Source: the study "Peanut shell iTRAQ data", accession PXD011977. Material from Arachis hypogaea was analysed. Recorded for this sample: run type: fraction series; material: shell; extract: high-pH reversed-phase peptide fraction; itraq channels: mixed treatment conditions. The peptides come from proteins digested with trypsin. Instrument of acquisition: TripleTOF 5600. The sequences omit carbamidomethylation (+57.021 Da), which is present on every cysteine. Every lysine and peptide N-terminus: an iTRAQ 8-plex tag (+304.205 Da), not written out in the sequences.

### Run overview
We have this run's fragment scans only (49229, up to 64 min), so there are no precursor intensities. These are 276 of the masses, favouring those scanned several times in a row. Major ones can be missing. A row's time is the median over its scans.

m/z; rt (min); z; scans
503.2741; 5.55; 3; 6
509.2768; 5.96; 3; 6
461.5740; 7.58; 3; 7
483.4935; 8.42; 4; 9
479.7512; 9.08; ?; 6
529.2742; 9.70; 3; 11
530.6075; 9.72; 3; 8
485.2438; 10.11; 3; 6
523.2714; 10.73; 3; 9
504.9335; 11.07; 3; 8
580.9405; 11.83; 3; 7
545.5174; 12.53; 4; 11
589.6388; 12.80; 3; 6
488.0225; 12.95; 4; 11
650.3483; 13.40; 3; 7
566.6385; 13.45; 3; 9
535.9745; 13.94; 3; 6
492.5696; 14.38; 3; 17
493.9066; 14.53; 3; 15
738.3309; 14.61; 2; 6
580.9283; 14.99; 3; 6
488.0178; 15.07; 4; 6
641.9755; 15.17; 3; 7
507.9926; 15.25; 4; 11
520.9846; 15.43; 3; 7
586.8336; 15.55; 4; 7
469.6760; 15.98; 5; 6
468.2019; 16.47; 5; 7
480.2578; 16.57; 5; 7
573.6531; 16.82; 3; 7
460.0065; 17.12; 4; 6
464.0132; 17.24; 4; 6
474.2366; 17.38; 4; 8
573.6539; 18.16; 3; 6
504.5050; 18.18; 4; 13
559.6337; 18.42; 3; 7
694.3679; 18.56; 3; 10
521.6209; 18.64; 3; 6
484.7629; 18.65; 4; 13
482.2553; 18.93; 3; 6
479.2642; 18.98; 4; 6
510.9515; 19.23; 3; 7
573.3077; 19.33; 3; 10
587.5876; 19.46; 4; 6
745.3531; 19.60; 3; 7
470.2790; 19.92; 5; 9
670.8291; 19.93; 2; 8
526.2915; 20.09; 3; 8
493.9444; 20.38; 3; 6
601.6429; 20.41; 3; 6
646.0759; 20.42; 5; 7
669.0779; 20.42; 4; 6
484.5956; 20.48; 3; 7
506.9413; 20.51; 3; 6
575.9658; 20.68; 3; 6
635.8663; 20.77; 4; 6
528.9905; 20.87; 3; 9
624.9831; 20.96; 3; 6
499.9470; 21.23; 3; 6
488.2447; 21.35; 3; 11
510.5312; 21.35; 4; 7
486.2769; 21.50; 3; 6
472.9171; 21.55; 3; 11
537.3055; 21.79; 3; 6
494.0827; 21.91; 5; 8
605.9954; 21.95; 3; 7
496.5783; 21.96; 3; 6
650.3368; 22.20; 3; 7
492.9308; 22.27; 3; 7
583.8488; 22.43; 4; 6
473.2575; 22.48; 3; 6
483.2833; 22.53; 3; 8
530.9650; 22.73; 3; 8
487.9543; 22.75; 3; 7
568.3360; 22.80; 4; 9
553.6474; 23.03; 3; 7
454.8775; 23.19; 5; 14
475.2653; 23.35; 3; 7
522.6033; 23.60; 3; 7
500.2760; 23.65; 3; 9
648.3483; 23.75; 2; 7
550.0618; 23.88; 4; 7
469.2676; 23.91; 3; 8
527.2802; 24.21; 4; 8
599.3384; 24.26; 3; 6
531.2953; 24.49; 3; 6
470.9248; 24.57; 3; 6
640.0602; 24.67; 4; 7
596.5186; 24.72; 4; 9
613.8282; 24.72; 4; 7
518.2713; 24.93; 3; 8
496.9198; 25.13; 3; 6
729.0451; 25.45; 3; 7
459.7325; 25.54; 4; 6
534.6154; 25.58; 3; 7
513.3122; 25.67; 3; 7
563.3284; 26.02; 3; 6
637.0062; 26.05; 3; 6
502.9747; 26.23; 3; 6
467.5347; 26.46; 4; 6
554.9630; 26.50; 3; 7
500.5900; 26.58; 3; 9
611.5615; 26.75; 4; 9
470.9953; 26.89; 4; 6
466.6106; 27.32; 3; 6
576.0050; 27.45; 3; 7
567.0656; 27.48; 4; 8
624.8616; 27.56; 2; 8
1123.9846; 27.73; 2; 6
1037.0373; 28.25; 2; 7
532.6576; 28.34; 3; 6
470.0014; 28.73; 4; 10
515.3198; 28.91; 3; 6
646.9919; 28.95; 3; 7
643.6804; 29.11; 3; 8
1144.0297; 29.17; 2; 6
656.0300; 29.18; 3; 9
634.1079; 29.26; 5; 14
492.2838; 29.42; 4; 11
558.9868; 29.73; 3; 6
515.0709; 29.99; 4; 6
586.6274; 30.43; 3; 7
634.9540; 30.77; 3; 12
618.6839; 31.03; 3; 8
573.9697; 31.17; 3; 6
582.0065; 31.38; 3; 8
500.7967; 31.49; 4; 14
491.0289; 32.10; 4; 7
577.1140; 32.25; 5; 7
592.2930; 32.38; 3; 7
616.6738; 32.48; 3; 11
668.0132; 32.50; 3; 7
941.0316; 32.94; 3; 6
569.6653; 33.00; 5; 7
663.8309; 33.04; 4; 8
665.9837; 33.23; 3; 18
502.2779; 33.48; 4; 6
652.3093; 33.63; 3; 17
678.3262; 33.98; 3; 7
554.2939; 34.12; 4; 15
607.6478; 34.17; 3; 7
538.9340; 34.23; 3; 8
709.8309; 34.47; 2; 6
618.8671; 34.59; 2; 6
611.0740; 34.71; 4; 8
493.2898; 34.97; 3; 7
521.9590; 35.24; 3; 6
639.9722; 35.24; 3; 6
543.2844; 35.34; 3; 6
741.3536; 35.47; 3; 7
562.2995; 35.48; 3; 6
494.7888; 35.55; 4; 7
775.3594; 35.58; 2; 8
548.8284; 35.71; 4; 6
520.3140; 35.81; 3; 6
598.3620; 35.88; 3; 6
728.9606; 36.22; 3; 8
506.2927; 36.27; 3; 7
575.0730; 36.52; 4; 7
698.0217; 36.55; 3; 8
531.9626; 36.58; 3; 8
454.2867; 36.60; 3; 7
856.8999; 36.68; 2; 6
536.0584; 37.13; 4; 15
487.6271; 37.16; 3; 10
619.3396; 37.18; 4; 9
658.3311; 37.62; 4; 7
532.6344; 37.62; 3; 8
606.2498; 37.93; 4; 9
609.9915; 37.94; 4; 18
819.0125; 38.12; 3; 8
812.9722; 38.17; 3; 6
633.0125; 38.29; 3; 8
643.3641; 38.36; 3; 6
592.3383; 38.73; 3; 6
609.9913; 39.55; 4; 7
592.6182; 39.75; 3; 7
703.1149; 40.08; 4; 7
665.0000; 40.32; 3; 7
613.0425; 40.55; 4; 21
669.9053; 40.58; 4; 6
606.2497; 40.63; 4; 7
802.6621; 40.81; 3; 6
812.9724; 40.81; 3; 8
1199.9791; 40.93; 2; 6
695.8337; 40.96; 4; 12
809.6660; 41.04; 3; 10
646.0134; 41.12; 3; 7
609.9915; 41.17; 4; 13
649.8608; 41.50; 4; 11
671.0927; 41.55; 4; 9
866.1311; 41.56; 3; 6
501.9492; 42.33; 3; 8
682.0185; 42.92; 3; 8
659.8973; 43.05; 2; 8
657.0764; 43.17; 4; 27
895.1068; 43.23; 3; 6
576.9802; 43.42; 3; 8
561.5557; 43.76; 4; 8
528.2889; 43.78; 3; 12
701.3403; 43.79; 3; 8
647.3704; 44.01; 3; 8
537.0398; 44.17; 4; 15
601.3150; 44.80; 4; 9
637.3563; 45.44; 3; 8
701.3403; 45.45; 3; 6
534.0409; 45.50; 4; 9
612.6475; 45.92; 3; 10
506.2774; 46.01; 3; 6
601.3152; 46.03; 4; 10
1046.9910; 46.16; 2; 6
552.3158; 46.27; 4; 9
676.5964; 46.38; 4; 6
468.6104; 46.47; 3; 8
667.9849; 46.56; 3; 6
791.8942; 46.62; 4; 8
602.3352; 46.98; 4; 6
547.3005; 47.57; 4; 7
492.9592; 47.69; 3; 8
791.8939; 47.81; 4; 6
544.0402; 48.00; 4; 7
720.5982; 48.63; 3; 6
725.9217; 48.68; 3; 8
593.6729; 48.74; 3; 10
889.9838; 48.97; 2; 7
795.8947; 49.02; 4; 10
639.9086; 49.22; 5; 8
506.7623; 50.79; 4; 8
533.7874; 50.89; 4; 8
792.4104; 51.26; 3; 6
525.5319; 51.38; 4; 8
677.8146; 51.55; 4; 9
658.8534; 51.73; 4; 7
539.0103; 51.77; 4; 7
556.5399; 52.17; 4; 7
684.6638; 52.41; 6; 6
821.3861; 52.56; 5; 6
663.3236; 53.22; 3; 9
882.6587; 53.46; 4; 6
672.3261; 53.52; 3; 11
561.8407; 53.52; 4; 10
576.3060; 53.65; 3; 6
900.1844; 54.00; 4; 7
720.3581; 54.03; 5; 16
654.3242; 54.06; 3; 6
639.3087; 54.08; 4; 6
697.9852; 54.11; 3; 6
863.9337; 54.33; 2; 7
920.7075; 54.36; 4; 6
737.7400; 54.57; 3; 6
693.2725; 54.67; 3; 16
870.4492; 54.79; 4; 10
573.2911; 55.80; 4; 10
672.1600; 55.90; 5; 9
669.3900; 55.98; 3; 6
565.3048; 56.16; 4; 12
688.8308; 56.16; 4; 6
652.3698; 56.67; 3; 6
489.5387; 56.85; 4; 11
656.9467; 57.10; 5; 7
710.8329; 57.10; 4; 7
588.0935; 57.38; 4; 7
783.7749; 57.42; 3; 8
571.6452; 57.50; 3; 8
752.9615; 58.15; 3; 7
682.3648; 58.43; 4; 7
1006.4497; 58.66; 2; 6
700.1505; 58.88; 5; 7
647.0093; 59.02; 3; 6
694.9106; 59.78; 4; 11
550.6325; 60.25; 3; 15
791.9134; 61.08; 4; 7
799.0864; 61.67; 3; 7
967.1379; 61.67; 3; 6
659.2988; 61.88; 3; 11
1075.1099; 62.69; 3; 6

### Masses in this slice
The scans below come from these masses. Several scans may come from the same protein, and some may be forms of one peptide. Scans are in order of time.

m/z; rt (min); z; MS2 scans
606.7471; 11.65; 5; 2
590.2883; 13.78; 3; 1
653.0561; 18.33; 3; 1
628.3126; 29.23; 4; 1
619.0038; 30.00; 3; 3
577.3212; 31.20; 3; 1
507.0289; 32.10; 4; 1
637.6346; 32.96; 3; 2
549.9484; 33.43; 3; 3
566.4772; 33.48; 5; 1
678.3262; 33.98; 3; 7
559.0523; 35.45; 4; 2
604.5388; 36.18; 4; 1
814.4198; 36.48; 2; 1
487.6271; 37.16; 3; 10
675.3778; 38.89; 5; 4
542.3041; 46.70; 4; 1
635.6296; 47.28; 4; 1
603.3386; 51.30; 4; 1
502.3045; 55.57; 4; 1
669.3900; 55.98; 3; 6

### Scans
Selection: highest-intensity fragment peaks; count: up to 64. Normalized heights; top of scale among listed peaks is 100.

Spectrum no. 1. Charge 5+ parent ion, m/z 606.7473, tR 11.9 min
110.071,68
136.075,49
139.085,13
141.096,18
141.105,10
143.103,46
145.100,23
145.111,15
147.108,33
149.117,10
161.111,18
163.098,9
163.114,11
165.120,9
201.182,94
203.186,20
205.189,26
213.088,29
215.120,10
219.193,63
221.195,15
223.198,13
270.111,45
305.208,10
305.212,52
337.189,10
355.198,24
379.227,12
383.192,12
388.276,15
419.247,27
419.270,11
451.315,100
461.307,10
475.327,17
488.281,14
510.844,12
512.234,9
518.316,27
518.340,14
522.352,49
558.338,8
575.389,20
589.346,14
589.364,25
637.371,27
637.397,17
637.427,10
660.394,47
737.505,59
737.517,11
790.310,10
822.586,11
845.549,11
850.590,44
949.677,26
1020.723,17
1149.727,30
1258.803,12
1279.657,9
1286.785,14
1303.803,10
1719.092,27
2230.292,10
Shortlist: {"KIVAEHKPDGLEYDAK": "99%"}
Identified fragments: y1 451.315 | y2 522.352 | y3 637.371 | b1 737.517 | b2 850.590 | b3 949.677 | b3 2+ 475.327 | b4 1020.723 | b4 2+ 510.844 | b5 1149.727 | b5 2+ 575.389 | b6 1286.785 | b7 1719.092 | b12 2230.292 | a2 822.586 | a6 1258.803 | int(PDG) 270.111 | int(PDGL) 383.192 | int(PDGLE) 512.234 | immonium H 110.071 | immonium Y 136.075 | whole tag 305.212

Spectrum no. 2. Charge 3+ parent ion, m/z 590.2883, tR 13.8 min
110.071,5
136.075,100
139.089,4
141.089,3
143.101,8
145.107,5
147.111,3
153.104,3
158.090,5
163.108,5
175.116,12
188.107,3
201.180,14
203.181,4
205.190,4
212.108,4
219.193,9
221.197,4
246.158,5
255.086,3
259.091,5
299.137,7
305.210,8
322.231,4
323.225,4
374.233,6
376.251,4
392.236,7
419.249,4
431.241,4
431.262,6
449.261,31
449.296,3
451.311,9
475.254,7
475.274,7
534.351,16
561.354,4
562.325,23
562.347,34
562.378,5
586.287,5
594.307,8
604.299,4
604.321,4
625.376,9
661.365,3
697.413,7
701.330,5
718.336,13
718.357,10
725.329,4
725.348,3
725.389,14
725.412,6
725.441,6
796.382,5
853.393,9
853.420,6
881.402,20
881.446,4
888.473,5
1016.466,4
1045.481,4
Shortlist: {"SGIYYYNETQAR": "99%"}
Identified fragments: y1 175.116 | y2 246.158 | y4 475.254 | y5 604.299 | y6 718.357 | y7 881.402 | b1 392.236 | b2 449.261 | b3 562.347 | b4 725.412 | b5 888.473 | y1-NH3 158.090 | y5-H2O 586.287 | y6-NH3 701.330 | b2-H2O 431.262 | a3 534.351 | a4 697.413 | immonium Y 136.075 | whole tag 305.210
Probably mixed in: DSSMAGYMSSK, 3+, precursor 591.29. Ions: y1 451.311 | y3 625.376 | b4 725.329 | b5 796.382 | b6 853.393 | b7 1016.466

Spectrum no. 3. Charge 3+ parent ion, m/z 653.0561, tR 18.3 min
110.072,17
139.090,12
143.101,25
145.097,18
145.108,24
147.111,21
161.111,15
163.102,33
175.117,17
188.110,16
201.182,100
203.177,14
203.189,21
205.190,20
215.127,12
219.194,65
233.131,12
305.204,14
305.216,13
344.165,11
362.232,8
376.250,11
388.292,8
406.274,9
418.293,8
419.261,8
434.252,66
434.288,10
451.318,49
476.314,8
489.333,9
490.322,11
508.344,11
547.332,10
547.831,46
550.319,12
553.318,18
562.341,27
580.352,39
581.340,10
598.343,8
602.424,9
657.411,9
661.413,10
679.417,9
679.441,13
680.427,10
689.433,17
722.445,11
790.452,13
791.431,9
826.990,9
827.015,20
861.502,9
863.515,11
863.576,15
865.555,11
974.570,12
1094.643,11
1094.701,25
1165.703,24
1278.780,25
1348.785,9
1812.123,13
Shortlist: {"EKLDALVEK": "98%"}
Identified fragments: y1 451.318 | y2 580.352 | y3 679.441 | b1 434.252 | b3 2+ 490.322 | b4 1094.643 | b4 2+ 547.831 | b5 1165.703 | b6 1278.780 | b7 2+ 689.433 | y1-NH3 434.288 | y2-H2O 562.341 | y3-H2O 661.413 | b7-H2O 2+ 680.427 | whole tag 305.216

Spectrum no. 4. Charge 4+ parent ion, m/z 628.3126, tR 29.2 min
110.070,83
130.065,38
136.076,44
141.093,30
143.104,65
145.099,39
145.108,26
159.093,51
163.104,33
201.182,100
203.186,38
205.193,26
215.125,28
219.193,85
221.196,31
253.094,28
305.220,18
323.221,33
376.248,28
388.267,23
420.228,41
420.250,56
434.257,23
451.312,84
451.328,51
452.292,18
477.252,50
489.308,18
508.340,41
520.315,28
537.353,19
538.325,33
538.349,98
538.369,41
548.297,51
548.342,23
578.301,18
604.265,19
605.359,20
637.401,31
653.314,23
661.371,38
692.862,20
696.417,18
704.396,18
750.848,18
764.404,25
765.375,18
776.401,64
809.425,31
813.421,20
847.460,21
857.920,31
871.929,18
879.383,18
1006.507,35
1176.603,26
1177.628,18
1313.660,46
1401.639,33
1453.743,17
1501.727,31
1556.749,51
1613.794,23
Shortlist: {"DGAIDATLDHAN[+0.9840]GWMVSK": "85%", "DGAIDATLDHANGWMVSK via the M+1 peak": "5%"}
A deamidated peptide is hard to tell from a heavier isotope of the unmodified one.
Identified fragments, taking the likeliest candidate: y1 451.312 | y2 538.349 | y3 637.401 | b1 420.250 | b2 477.252 | b3 548.297 | b4 661.371 | b5 776.401 | b6 847.460 | b9 1176.603 | b10 1313.660 | b11 2+ 692.862 | b13 1556.749 | b14 2+ 871.929 | a3 520.315 | immonium H 110.070 | immonium W 159.093

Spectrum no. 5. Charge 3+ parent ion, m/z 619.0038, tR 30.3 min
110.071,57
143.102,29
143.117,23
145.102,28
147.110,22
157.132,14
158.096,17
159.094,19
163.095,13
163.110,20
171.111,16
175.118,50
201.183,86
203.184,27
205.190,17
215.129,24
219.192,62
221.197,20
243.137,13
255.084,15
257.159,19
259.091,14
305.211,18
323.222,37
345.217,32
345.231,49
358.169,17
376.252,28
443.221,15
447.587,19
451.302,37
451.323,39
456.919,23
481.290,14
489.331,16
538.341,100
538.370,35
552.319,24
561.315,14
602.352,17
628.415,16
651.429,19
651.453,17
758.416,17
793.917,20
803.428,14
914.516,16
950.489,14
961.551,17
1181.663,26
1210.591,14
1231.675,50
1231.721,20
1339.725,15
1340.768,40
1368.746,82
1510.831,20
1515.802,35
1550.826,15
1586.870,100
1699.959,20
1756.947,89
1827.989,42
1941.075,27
Shortlist: {"ALRPYFELTN[+0.9840]AVR": "99%"}
Identified fragments: y1 175.118 | y3 345.231 | y5 561.315 | y7 803.428 | y8 950.489 | y10 1210.591 | b1 376.252 | b2 489.331 | b3 2+ 323.222 | b7 1181.663 | b10 1510.831 | y1-NH3 158.096 | y2-NH3 257.159 | y4-NH3 443.221 | b3-NH3 628.415 | whole tag 305.211

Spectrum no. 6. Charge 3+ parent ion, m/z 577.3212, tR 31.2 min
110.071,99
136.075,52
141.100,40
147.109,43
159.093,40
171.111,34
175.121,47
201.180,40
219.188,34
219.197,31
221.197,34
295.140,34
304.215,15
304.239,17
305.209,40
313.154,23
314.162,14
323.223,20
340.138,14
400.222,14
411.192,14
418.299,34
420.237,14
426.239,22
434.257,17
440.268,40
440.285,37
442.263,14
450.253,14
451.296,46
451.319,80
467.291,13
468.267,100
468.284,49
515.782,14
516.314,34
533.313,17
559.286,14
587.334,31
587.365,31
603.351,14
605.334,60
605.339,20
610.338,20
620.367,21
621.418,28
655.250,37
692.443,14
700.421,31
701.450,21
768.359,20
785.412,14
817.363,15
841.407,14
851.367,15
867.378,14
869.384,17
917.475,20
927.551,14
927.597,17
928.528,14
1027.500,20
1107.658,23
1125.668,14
Shortlist: {"YHPTNLLAVIER": "99%"}
Identified fragments: y1 175.121 | y4 516.314 | y5 587.365 | y6 700.421 | y8 927.551 | y10 1125.668 | b1 468.284 | b2 605.334 | b5 917.475 | b6 2+ 515.782 | y3-NH3 400.222 | y10-H2O 1107.658 | b2-H2O 587.334 | b4-H2O 785.412 | b5-H2O 2+ 450.253 | a1 440.285 | int(PTN-H2O) 295.140 | int(PTN) 313.154 | int(PTNL) 426.239 | int(TNLL) 442.263 | immonium H 110.071 | immonium Y 136.075 | whole tag 305.209

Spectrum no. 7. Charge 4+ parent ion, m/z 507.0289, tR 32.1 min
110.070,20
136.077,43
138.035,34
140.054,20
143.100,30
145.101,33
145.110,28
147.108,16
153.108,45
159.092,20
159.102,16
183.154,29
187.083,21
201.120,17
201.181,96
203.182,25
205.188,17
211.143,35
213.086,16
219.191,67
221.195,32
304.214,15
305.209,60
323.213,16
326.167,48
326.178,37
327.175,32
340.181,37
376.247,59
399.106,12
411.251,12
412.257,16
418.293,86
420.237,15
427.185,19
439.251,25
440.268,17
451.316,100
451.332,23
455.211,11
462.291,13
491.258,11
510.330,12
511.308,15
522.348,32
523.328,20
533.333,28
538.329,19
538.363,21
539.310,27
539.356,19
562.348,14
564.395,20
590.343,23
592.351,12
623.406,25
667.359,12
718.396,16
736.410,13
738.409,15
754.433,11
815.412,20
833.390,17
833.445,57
Shortlist: {"LN[+0.9840]GQDPLEVMTAK": "98%"}
Identified fragments: y1 451.316 | y2 522.348 | y3 623.406 | y4 754.433 | b1 418.293 | b2 533.333 | b3 590.343 | b4 718.396 | b5 833.445 | y4-H2O 736.410 | y7-H2O 2+ 539.310 | y11-NH3 2+ 738.409 | b5-H2O 815.412 | a3 562.348 | int(DPL) 326.167 | int(PLE) 340.181 | int(PLEV) 439.251 | int(DPLE) 455.211 | whole tag 305.209

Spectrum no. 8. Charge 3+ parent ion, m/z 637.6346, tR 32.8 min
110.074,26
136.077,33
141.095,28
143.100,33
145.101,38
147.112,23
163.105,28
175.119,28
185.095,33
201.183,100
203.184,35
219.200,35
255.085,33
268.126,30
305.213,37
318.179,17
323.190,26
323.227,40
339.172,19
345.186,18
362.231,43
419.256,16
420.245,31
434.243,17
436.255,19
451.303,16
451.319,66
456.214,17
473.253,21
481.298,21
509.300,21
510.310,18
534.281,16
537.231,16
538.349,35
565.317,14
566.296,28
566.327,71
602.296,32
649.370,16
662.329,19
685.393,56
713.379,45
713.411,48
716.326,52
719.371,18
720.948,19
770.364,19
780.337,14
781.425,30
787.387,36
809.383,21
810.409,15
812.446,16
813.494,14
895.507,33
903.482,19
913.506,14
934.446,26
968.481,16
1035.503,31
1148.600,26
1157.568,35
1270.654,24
Shortlist: {"GFGFVTFANEQSM[+15.9949]R": "99%"}
Identified fragments: y1 175.119 | y4 537.231 | y6 780.337 | b1 362.231 | b2 509.300 | b3 566.327 | b4 713.379 | b5 812.446 | b6 913.506 | y3-CH4SO 345.186 | y6-CH4SO 716.326 | b6-H2O 895.507 | a2 481.298 | a3 538.349 | a4 685.393 | whole tag 305.213

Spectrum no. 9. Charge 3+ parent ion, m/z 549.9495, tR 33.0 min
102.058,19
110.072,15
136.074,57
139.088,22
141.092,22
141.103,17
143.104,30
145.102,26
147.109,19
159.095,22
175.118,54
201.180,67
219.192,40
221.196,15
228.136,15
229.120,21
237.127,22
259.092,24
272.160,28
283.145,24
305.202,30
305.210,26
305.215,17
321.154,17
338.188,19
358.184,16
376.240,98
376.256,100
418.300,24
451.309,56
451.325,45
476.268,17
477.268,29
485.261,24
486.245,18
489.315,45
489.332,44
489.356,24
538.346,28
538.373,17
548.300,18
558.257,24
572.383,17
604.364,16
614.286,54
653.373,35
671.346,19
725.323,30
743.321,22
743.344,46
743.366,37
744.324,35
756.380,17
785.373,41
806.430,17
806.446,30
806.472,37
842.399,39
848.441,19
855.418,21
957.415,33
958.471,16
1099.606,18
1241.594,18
Shortlist: {"ALTTDVEEFYR": "99%"}
Identified fragments: y1 175.118 | y2 338.188 | y3 485.261 | y4 614.286 | y5 743.344 | y6 842.399 | y7 957.415 | b1 376.256 | b2 489.332 | b5 806.446 | y2-NH3 321.154 | y5-H2O 725.323 | b3-H2O 572.383 | immonium E 102.058 | immonium Y 136.074 | whole tag 305.210

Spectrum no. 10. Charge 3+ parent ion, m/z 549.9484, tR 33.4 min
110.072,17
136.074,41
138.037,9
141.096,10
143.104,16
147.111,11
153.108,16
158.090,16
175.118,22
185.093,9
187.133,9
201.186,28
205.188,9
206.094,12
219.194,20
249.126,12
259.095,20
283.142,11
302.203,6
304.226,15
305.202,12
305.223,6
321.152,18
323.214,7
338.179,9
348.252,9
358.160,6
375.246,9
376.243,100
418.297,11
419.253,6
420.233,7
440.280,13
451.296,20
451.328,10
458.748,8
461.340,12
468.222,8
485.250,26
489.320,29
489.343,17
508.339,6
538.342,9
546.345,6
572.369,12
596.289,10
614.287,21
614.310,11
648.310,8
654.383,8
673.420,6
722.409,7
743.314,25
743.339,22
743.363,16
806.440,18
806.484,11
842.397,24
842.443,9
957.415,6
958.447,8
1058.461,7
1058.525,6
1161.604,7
The same precursor as scan 9 and at about the same time. Shared peaks include scan 9's b5, y1, y2, y3, y4, y5, y6 and y7.
Shortlist: {"ALTTDVEEFYR": "99%"}
Identified fragments: y1 175.118 | y2 338.179 | y3 485.250 | y4 614.287 | y5 743.339 | y6 842.397 | y7 957.415 | y8 1058.461 | b1 376.243 | b2 489.343 | b5 806.440 | y1-NH3 158.090 | y2-NH3 321.152 | y3-NH3 468.222 | y4-H2O 596.289 | b3-H2O 572.369 | b4-H2O 673.420 | a1 348.252 | a2 461.340 | int(EE) 259.095 | int(VEE) 358.160 | immonium Y 136.074

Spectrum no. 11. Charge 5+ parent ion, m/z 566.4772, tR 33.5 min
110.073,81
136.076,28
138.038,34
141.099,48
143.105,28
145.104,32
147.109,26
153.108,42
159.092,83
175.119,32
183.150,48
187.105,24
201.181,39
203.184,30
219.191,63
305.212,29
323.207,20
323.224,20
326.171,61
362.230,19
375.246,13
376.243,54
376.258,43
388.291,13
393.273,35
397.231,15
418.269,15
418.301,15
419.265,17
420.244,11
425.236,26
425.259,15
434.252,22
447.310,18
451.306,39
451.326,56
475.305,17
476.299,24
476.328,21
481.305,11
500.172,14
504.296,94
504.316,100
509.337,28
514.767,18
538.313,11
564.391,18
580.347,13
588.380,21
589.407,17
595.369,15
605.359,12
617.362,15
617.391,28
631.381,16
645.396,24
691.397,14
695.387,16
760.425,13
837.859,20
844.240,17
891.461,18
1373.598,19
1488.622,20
Shortlist: {"AQIPLDVIWN[+0.9840]DDDHMDGHK": "85%", "AQIPLDVIWNDDDHMDGHK via the M+1 peak": "10%"}
A deamidated peptide is hard to tell from a heavier isotope of the unmodified one.
Identified fragments, taking the likeliest candidate: y1 451.326 | y2 588.380 | y3 645.396 | y3 2+ 323.207 | y4 760.425 | y5 891.461 | y6 2+ 514.767 | y9 1373.598 | y10 1488.622 | y11 2+ 837.859 | b1 376.243 | b2 504.316 | b3 617.391 | a2 476.299 | a3 589.407 | int(PLD) 326.171 | int(PLDV) 425.236 | immonium H 110.073 | immonium W 159.092 | whole tag 305.212

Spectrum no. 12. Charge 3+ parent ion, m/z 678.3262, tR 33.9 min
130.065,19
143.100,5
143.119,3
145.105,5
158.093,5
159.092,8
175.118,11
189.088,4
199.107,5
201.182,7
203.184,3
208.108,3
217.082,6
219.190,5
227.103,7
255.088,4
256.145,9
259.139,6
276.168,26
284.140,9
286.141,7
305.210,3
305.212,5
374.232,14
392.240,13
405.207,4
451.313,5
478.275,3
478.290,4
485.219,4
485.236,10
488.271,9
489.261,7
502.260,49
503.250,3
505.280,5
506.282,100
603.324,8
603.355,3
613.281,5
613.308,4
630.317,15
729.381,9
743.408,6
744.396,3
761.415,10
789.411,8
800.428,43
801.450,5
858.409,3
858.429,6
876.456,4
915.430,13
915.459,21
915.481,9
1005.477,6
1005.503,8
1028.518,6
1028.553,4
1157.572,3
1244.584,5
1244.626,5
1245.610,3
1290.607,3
Shortlist: {"SNPWSELDGLQPETR": "99%"}
Identified fragments: y1 175.118 | y2 276.168 | y3 405.207 | y4 502.260 | y5 630.317 | y6 743.408 | y7 800.428 | y8 915.459 | y9 1028.553 | y10 1157.572 | y11 1244.626 | b1 392.240 | b2 506.282 | b3 603.355 | b4 789.411 | b5 876.456 | b6 1005.503 | b9 1290.607 | y1-NH3 158.093 | y2-NH3 259.139 | y4-NH3 485.236 | y5-NH3 613.281 | b2-H2O 488.271 | b2-NH3 489.261 | b5-H2O 858.429 | a2 478.290 | a4 761.415 | int(SE-CO) 189.088 | int(PE-CO) 199.107 | int(SE) 217.082 | int(PE) 227.103 | int(PW-CO) 256.145 | int(PW) 284.140 | int(LDG) 286.141 | int(NPWS) 485.219 | immonium W 159.092 | whole tag 305.212 | y11 M+1 1245.610

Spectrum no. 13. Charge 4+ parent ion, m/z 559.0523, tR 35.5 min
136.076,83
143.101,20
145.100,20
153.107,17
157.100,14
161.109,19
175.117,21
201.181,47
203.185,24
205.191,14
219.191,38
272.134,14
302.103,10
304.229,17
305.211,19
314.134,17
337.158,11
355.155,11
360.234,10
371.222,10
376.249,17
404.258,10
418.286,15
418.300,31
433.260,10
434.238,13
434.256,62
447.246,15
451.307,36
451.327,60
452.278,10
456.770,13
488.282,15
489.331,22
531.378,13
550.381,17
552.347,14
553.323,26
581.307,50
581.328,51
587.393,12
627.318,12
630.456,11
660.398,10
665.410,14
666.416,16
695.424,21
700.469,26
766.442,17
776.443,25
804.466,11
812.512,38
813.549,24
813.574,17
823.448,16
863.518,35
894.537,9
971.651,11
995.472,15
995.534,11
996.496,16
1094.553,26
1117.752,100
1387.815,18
Shortlist: {"EFLEDGVYIPTDVK": "99%"}
Identified fragments: y1 451.327 | y2 550.381 | y3 665.410 | y4 766.442 | y5 863.518 | b1 434.256 | b2 581.328 | b4 823.448 | b6 995.472 | b7 1094.553 | a2 553.323 | a3 666.416 | int(PTD) 314.134 | immonium Y 136.076 | whole tag 305.211

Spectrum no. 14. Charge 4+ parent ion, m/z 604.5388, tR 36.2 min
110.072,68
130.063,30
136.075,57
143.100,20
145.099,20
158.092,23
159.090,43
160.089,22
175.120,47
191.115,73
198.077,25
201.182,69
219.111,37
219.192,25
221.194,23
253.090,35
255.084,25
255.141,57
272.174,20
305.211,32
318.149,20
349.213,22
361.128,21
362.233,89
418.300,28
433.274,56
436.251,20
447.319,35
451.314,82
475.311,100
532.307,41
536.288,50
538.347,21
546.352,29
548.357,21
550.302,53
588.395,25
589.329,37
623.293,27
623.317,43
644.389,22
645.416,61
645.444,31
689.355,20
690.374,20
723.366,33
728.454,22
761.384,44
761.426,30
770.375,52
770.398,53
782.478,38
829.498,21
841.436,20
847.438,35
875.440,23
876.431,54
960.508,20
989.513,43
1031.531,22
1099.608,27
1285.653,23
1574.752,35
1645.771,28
Shortlist: {"GLIGTTHDWCEAFSTYPR": "99%"}
Identified fragments: y1 175.120 | y2 272.174 | y4 536.288 | y5 623.317 | y6 770.375 | y7 841.436 | b1 362.233 | b2 475.311 | b3 588.395 | b4 645.416 | b8 1099.608 | b8 2+ 550.302 | b9 1285.653 | b10 2+ 723.366 | b11 1574.752 | b12 1645.771 | y1-NH3 158.092 | y2-NH3 255.141 | b5-H2O 728.454 | b6-H2O 829.498 | a2 447.319 | int(AF-CO) 191.115 | int(AF) 219.111 | int(HD) 253.090 | immonium H 110.072 | immonium Y 136.075 | immonium W 159.090 | whole tag 305.211

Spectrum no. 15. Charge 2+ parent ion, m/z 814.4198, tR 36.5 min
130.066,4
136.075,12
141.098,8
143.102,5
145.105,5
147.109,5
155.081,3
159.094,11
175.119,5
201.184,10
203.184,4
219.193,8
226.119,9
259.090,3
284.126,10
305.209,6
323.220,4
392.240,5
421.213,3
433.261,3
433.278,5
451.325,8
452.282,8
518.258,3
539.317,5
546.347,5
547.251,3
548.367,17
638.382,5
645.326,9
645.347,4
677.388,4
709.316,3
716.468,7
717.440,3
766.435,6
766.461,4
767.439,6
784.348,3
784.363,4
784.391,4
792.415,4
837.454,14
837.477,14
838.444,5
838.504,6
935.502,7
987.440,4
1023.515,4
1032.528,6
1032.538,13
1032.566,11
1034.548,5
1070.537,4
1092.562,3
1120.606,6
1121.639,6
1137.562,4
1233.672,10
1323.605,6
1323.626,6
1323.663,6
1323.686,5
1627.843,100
Shortlist: {"SVNVSEMMASLR": "90%"}
Identified fragments: y1 175.119 | y9 1023.515 | y10 1137.562 | b1 392.240 | b7-NH3 1034.548 | b10-NH3 1323.626 | p 1627.843 | whole tag 305.209

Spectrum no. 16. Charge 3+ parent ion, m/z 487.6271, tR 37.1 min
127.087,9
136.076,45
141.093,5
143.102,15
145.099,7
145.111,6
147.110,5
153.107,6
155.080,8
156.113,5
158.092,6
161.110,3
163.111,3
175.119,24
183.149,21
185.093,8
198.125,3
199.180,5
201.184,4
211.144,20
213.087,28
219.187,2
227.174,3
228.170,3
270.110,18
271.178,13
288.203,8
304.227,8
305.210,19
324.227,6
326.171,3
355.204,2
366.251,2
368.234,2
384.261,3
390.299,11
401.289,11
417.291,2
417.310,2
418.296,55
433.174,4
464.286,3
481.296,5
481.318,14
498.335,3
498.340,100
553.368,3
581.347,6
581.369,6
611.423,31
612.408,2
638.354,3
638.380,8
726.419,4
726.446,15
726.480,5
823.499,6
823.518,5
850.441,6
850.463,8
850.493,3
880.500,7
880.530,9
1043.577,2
Shortlist: {"IYGPDIPLLR": "99%"}
Identified fragments: y1 175.119 | y2 288.203 | y3 401.289 | y4 498.340 | y5 611.423 | y6 726.446 | y7 823.499 | y8 880.530 | y9 1043.577 | b1 418.296 | b2 581.369 | b3 638.380 | b5 850.463 | y1-NH3 158.092 | y2-NH3 271.178 | y3-NH3 384.261 | y4-NH3 481.318 | a1 390.299 | a2 553.368 | int(GP-CO) 127.087 | int(GP) 155.080 | int(IP-CO) 183.149 | int(PD-CO) 185.093 | int(LL-CO) 199.180 | int(IP) 211.144 | int(PD) 213.087 | int(LL) 227.174 | int(GPD) 270.110 | int(IPL) 324.227 | int(PDI) 326.171 | int(YGPD) 433.174 | immonium Y 136.076 | whole tag 305.210

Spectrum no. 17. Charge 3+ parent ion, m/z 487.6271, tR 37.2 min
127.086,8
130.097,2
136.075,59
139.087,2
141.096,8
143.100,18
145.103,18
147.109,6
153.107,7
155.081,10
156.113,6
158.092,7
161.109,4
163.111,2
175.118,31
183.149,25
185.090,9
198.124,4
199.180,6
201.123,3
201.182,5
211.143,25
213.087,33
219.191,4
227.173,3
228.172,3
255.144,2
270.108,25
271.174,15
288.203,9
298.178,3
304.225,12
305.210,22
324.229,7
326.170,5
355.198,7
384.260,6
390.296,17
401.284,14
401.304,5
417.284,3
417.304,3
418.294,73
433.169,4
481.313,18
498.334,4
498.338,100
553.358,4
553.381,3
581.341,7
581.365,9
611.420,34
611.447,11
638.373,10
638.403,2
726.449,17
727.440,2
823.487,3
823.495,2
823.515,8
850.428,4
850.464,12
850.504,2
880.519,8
The same precursor as scan 16 and at about the same time. Shared peaks include scan 16's y1, y2, y3, y4, y5, y6, y7 and y8.
Shortlist: {"IYGPDIPLLR": "99%"}
Identified fragments: y1 175.118 | y2 288.203 | y3 401.284 | y4 498.338 | y5 611.420 | y6 726.449 | y7 823.495 | y8 880.519 | b1 418.294 | b2 581.365 | b3 638.373 | b5 850.464 | y1-NH3 158.092 | y2-NH3 271.174 | y3-NH3 384.260 | y4-NH3 481.313 | a1 390.296 | a2 553.358 | int(GP-CO) 127.086 | int(GP) 155.081 | int(IP-CO) 183.149 | int(PD-CO) 185.090 | int(LL-CO) 199.180 | int(IP) 211.143 | int(PD) 213.087 | int(LL) 227.173 | int(GPD) 270.108 | int(IPL) 324.229 | int(PDI) 326.170 | int(YGPD) 433.169 | immonium Y 136.075 | whole tag 305.210 | y6 M+1 727.440

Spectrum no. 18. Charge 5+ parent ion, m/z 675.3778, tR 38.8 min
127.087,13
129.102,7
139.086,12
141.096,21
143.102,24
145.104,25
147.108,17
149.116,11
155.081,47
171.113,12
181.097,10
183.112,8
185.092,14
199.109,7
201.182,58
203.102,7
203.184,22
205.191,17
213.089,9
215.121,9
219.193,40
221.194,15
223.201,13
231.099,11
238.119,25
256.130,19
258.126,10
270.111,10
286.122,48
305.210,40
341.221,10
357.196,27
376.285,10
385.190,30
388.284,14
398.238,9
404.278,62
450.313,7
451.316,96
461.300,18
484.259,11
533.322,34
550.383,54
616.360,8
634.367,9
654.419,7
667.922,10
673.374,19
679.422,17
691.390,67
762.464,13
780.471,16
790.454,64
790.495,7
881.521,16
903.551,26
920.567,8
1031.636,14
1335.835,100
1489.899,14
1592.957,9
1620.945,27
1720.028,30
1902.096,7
Shortlist: {"VETGVLKPGMVVTFGPTGLTTEVK": "99%"}
Identified fragments: y1 451.316 | y2 550.383 | y3 679.422 | y4 780.471 | y5 881.521 | b1 404.278 | b2 533.322 | b3 634.367 | b4 691.390 | b5 790.454 | b6 903.551 | b7 1335.835 | b9 1489.899 | b10 1620.945 | b11 1720.028 | y4-H2O 762.464 | b3-H2O 616.360 | b4-H2O 673.374 | b13-H2O 1902.096 | a1 376.285 | a10 1592.957 | int(PG-CO) 127.087 | int(PG) 155.081 | int(GL) 171.113 | int(PT-H2O) 181.097 | int(TT-H2O) 185.092 | int(PT) 199.109 | int(TT) 203.102 | int(ET-H2O) 213.089 | int(ET) 231.099 | int(GPT-H2O) 238.119 | int(GPT) 256.130 | int(PGM) 286.122 | int(PGMV) 385.190 | int(PGMVV) 484.259 | whole tag 305.210

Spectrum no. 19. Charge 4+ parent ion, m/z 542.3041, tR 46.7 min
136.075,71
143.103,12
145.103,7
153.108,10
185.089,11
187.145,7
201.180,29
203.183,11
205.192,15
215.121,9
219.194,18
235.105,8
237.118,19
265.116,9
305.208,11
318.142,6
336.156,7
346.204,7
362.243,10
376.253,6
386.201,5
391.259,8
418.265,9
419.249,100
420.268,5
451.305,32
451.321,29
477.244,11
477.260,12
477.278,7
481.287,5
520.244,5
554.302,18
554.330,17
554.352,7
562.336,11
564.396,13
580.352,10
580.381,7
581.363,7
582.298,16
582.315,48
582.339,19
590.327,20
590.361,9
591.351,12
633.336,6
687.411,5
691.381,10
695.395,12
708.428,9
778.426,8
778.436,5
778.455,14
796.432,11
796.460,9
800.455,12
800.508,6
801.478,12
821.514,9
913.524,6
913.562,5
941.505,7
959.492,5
Shortlist: {"NYITYATTLLQEK": "99%"}
Identified fragments: y1 451.321 | y2 580.352 | y3 708.428 | y4 821.514 | b1 419.249 | b2 582.315 | b3 695.395 | b4 796.460 | b5 959.492 | y2-H2O 562.336 | y3-NH3 691.381 | y3-NH3 2+ 346.204 | b4-H2O 778.436 | b5-H2O 941.505 | a1 391.259 | a2 554.330 | int(YA) 235.105 | int(TY-CO) 237.118 | int(TY) 265.116 | int(TYA-H2O) 318.142 | int(TYA) 336.156 | immonium Y 136.075 | whole tag 305.208 | y2 M+1 581.363

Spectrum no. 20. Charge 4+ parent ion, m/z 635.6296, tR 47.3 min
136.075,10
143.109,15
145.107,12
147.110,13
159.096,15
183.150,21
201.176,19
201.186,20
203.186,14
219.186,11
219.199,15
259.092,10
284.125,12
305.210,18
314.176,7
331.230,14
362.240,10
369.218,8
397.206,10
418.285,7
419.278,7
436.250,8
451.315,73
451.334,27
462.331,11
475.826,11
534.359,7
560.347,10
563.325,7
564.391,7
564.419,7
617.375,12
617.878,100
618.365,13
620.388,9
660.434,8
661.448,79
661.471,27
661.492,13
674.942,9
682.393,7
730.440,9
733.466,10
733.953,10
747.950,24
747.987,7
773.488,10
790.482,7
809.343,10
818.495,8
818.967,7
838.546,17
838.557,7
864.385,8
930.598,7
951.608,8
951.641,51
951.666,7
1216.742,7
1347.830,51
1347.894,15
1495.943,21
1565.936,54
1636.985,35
Shortlist: {"TKIPADIFAALEPIK": "99%"}
Identified fragments: y1 451.315 | y2 564.391 | y3 661.448 | y3 2+ 331.230 | y4 790.482 | b2 838.557 | b3 951.641 | b5 2+ 560.347 | b6 2+ 617.878 | b7 1347.830 | b8 2+ 747.950 | b9 1565.936 | b10 1636.985 | b10 2+ 818.967 | y4-NH3 773.488 | b6-H2O 1216.742 | int(PAD) 284.125 | int(IPAD) 397.206 | whole tag 305.210

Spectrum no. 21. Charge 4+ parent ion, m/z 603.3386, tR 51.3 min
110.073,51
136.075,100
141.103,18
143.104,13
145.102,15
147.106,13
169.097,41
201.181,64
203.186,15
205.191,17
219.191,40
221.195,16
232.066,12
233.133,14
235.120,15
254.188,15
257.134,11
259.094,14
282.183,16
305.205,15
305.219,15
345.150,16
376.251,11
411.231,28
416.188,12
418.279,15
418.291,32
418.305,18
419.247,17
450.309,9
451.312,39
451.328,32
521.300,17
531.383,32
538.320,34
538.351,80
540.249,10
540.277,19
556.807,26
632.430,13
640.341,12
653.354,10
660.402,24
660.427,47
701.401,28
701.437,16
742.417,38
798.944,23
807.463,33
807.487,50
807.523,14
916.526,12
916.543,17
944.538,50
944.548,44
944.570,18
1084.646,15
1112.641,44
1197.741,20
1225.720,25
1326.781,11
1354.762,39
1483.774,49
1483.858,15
Shortlist: {"LIEFHPAIEELLYSK": "99%"}
Identified fragments: y1 451.312 | y2 538.351 | y3 701.401 | b1 418.291 | b2 531.383 | b3 660.427 | b4 807.487 | b5 944.548 | b6 2+ 521.300 | b7 1112.641 | b7 2+ 556.807 | b8 1225.720 | b9 1354.762 | b10 1483.774 | b10 2+ 742.417 | b11 2+ 798.944 | a3 632.430 | a5 916.543 | a7 1084.646 | a9 1326.781 | int(PA-CO) 141.103 | int(PA) 169.097 | int(HP) 235.120 | int(EE) 259.094 | int(PAI) 282.183 | int(PAIEEL) 653.354 | immonium H 110.073 | immonium Y 136.075

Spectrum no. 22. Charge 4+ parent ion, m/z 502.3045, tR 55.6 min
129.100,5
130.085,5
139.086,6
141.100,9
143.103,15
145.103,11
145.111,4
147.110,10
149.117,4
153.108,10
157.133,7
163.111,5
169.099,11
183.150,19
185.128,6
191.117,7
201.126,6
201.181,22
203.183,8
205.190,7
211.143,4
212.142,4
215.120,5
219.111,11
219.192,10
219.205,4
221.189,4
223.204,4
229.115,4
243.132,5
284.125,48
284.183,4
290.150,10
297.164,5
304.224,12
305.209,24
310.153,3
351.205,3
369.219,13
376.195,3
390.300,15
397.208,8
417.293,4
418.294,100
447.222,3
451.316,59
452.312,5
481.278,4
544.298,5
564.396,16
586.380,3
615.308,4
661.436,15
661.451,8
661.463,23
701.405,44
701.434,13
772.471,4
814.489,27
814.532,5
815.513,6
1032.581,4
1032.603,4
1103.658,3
Compared with scan 20, this peptide measures about 533.30 Da lighter. Recurring here: scan 20's y1, y2 and y3.
Shortlist: {"IPADIFAALEPIK": "99%"}
Identified fragments: y1 451.316 | y2 564.396 | y3 661.451 | b1 418.294 | b3 586.380 | b4 701.405 | b5 814.489 | b7 1032.603 | b8 1103.658 | y4-H2O 772.471 | a1 390.300 | int(PAD) 284.125 | int(FAA) 290.150 | int(PADI) 397.208 | int(ADIF) 447.222 | int(PADIFA) 615.308 | whole tag 305.209 | y1 M+1 452.312

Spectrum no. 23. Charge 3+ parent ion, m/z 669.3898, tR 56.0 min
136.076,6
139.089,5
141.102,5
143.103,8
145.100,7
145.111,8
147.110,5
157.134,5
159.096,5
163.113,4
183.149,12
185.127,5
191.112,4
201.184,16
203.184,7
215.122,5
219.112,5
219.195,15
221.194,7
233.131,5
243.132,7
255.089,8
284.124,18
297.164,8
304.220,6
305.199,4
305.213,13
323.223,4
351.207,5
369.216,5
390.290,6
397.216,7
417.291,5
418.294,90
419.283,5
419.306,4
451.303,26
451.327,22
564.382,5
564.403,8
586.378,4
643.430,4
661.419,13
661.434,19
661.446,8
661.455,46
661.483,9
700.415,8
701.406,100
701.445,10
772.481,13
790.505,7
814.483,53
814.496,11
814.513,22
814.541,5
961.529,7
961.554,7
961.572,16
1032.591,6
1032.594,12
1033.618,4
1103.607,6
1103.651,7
Same neutral mass as scan 22, at another charge and at about the same time. Shared peaks include that scan's b3, b4, b5, b7, b8, y1, y2 and y3.
Shortlist: {"IPADIFAALEPIK": "99%"}
Identified fragments: y1 451.327 | y2 564.403 | y3 661.455 | y4 790.505 | b1 418.294 | b3 586.378 | b4 701.406 | b5 814.496 | b6 961.572 | b7 1032.594 | b8 1103.651 | y4-H2O 772.481 | a1 390.290 | int(AL-CO) 157.134 | int(AL) 185.127 | int(FA) 219.112 | int(LE) 243.132 | int(PAD) 284.124 | whole tag 305.213

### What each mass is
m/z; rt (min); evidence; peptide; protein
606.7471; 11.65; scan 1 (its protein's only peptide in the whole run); KIVAEHKPDGLEYDAK; Protein SIEVE ELEMENT OCCLUSION B (A0A444YT61) (rests on one peptide)
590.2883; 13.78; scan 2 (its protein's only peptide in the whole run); SGIYYYNETQAR; peptide-methionine (S)-S-oxide reductase (A0A445AAR3) (rests on one peptide)
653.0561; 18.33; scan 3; EKLDALVEK; Methylenetetrahydrofolate reductase (A0A445ETR1)
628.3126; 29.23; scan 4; DGAIDATLDHAN[+0.9840]GWMVSK; PCI domain-containing protein (A0A445CCK0)
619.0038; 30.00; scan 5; ALRPYFELTN[+0.9840]AVR; PCI domain-containing protein (A0A445CCK0)
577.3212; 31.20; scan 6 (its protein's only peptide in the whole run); YHPTNLLAVIER; C2H2-type domain-containing protein (A0A444XZR6) (rests on one peptide)
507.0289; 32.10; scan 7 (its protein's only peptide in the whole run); LN[+0.9840]GQDPLEVMTAK; C2H2-type domain-containing protein (A0A444XZR6) (rests on one peptide)
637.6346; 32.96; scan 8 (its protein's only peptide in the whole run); GFGFVTFANEQSM[+15.9949]R; a variant or close relative of RRM domain-containing protein (A0A445A903) (rests on one peptide)
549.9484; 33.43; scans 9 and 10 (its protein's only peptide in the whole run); ALTTDVEEFYR; PHD finger protein ALFIN-LIKE (A0A445A1X3) (rests on one peptide)
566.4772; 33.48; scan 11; AQIPLDVIWN[+0.9840]DDDHMDGHK; Alpha-xylosidase (A0A445D029)
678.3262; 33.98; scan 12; SNPWSELDGLQPETR; Methylenetetrahydrofolate reductase (A0A445ETR1)
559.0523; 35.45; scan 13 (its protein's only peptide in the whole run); EFLEDGVYIPTDVK; PHP (A0A444Z7P5) (rests on one peptide)
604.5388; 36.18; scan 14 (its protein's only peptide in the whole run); GLIGTTHDWCEAFSTYPR; Methyltransferase (A0A445BI49) (rests on one peptide)
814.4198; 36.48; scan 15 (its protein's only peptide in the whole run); SVNVSEMMASLR; C3H1-type domain-containing protein (A0A445A094) (rests on one peptide)
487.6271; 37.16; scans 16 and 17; IYGPDIPLLR; Alpha-xylosidase (A0A445D029)
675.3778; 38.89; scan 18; VETGVLKPGMVVTFGPTGLTTEVK; Elongation factor 1-alpha (A0A445BD10)
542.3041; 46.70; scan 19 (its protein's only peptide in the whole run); NYITYATTLLQEK; DNA/RNA-binding protein Alba-like domain-containing protein (A0A444X559) (rests on one peptide)
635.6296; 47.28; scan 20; TKIPADIFAALEPIK; Methylenetetrahydrofolate reductase (A0A445ETR1)
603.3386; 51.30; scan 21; LIEFHPAIEELLYSK; Sucrose synthase (A0A444Z1T8)
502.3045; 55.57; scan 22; IPADIFAALEPIK; Methylenetetrahydrofolate reductase (A0A445ETR1)
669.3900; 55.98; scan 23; IPADIFAALEPIK; Methylenetetrahydrofolate reductase (A0A445ETR1)

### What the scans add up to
- Scans 3, 12, 20, 22 and 23: 4 peptides of Methylenetetrahydrofolate reductase (Ahy_A01g003736, A0A445ETR1). These scans cover residues 241-255, 410-424 and 479-487 of its 596 residues.
- Scans 4 and 5: 2 peptides of PCI domain-containing protein (Ahy_A07g034732, A0A445CCK0). These scans cover residues 308-320 and 399-416 of its 487 residues.
- Scans 6 and 7: 2 peptides of C2H2-type domain-containing protein (Ahy_B08g090203, A0A444XZR6). These scans cover residues 72-83 and 287-299 of its 556 residues.
- Scans 11, 16 and 17: 2 peptides of Alpha-xylosidase (Ahy_A05g022241, A0A445D029). These scans cover residues 61-70 and 348-366 of its 944 residues.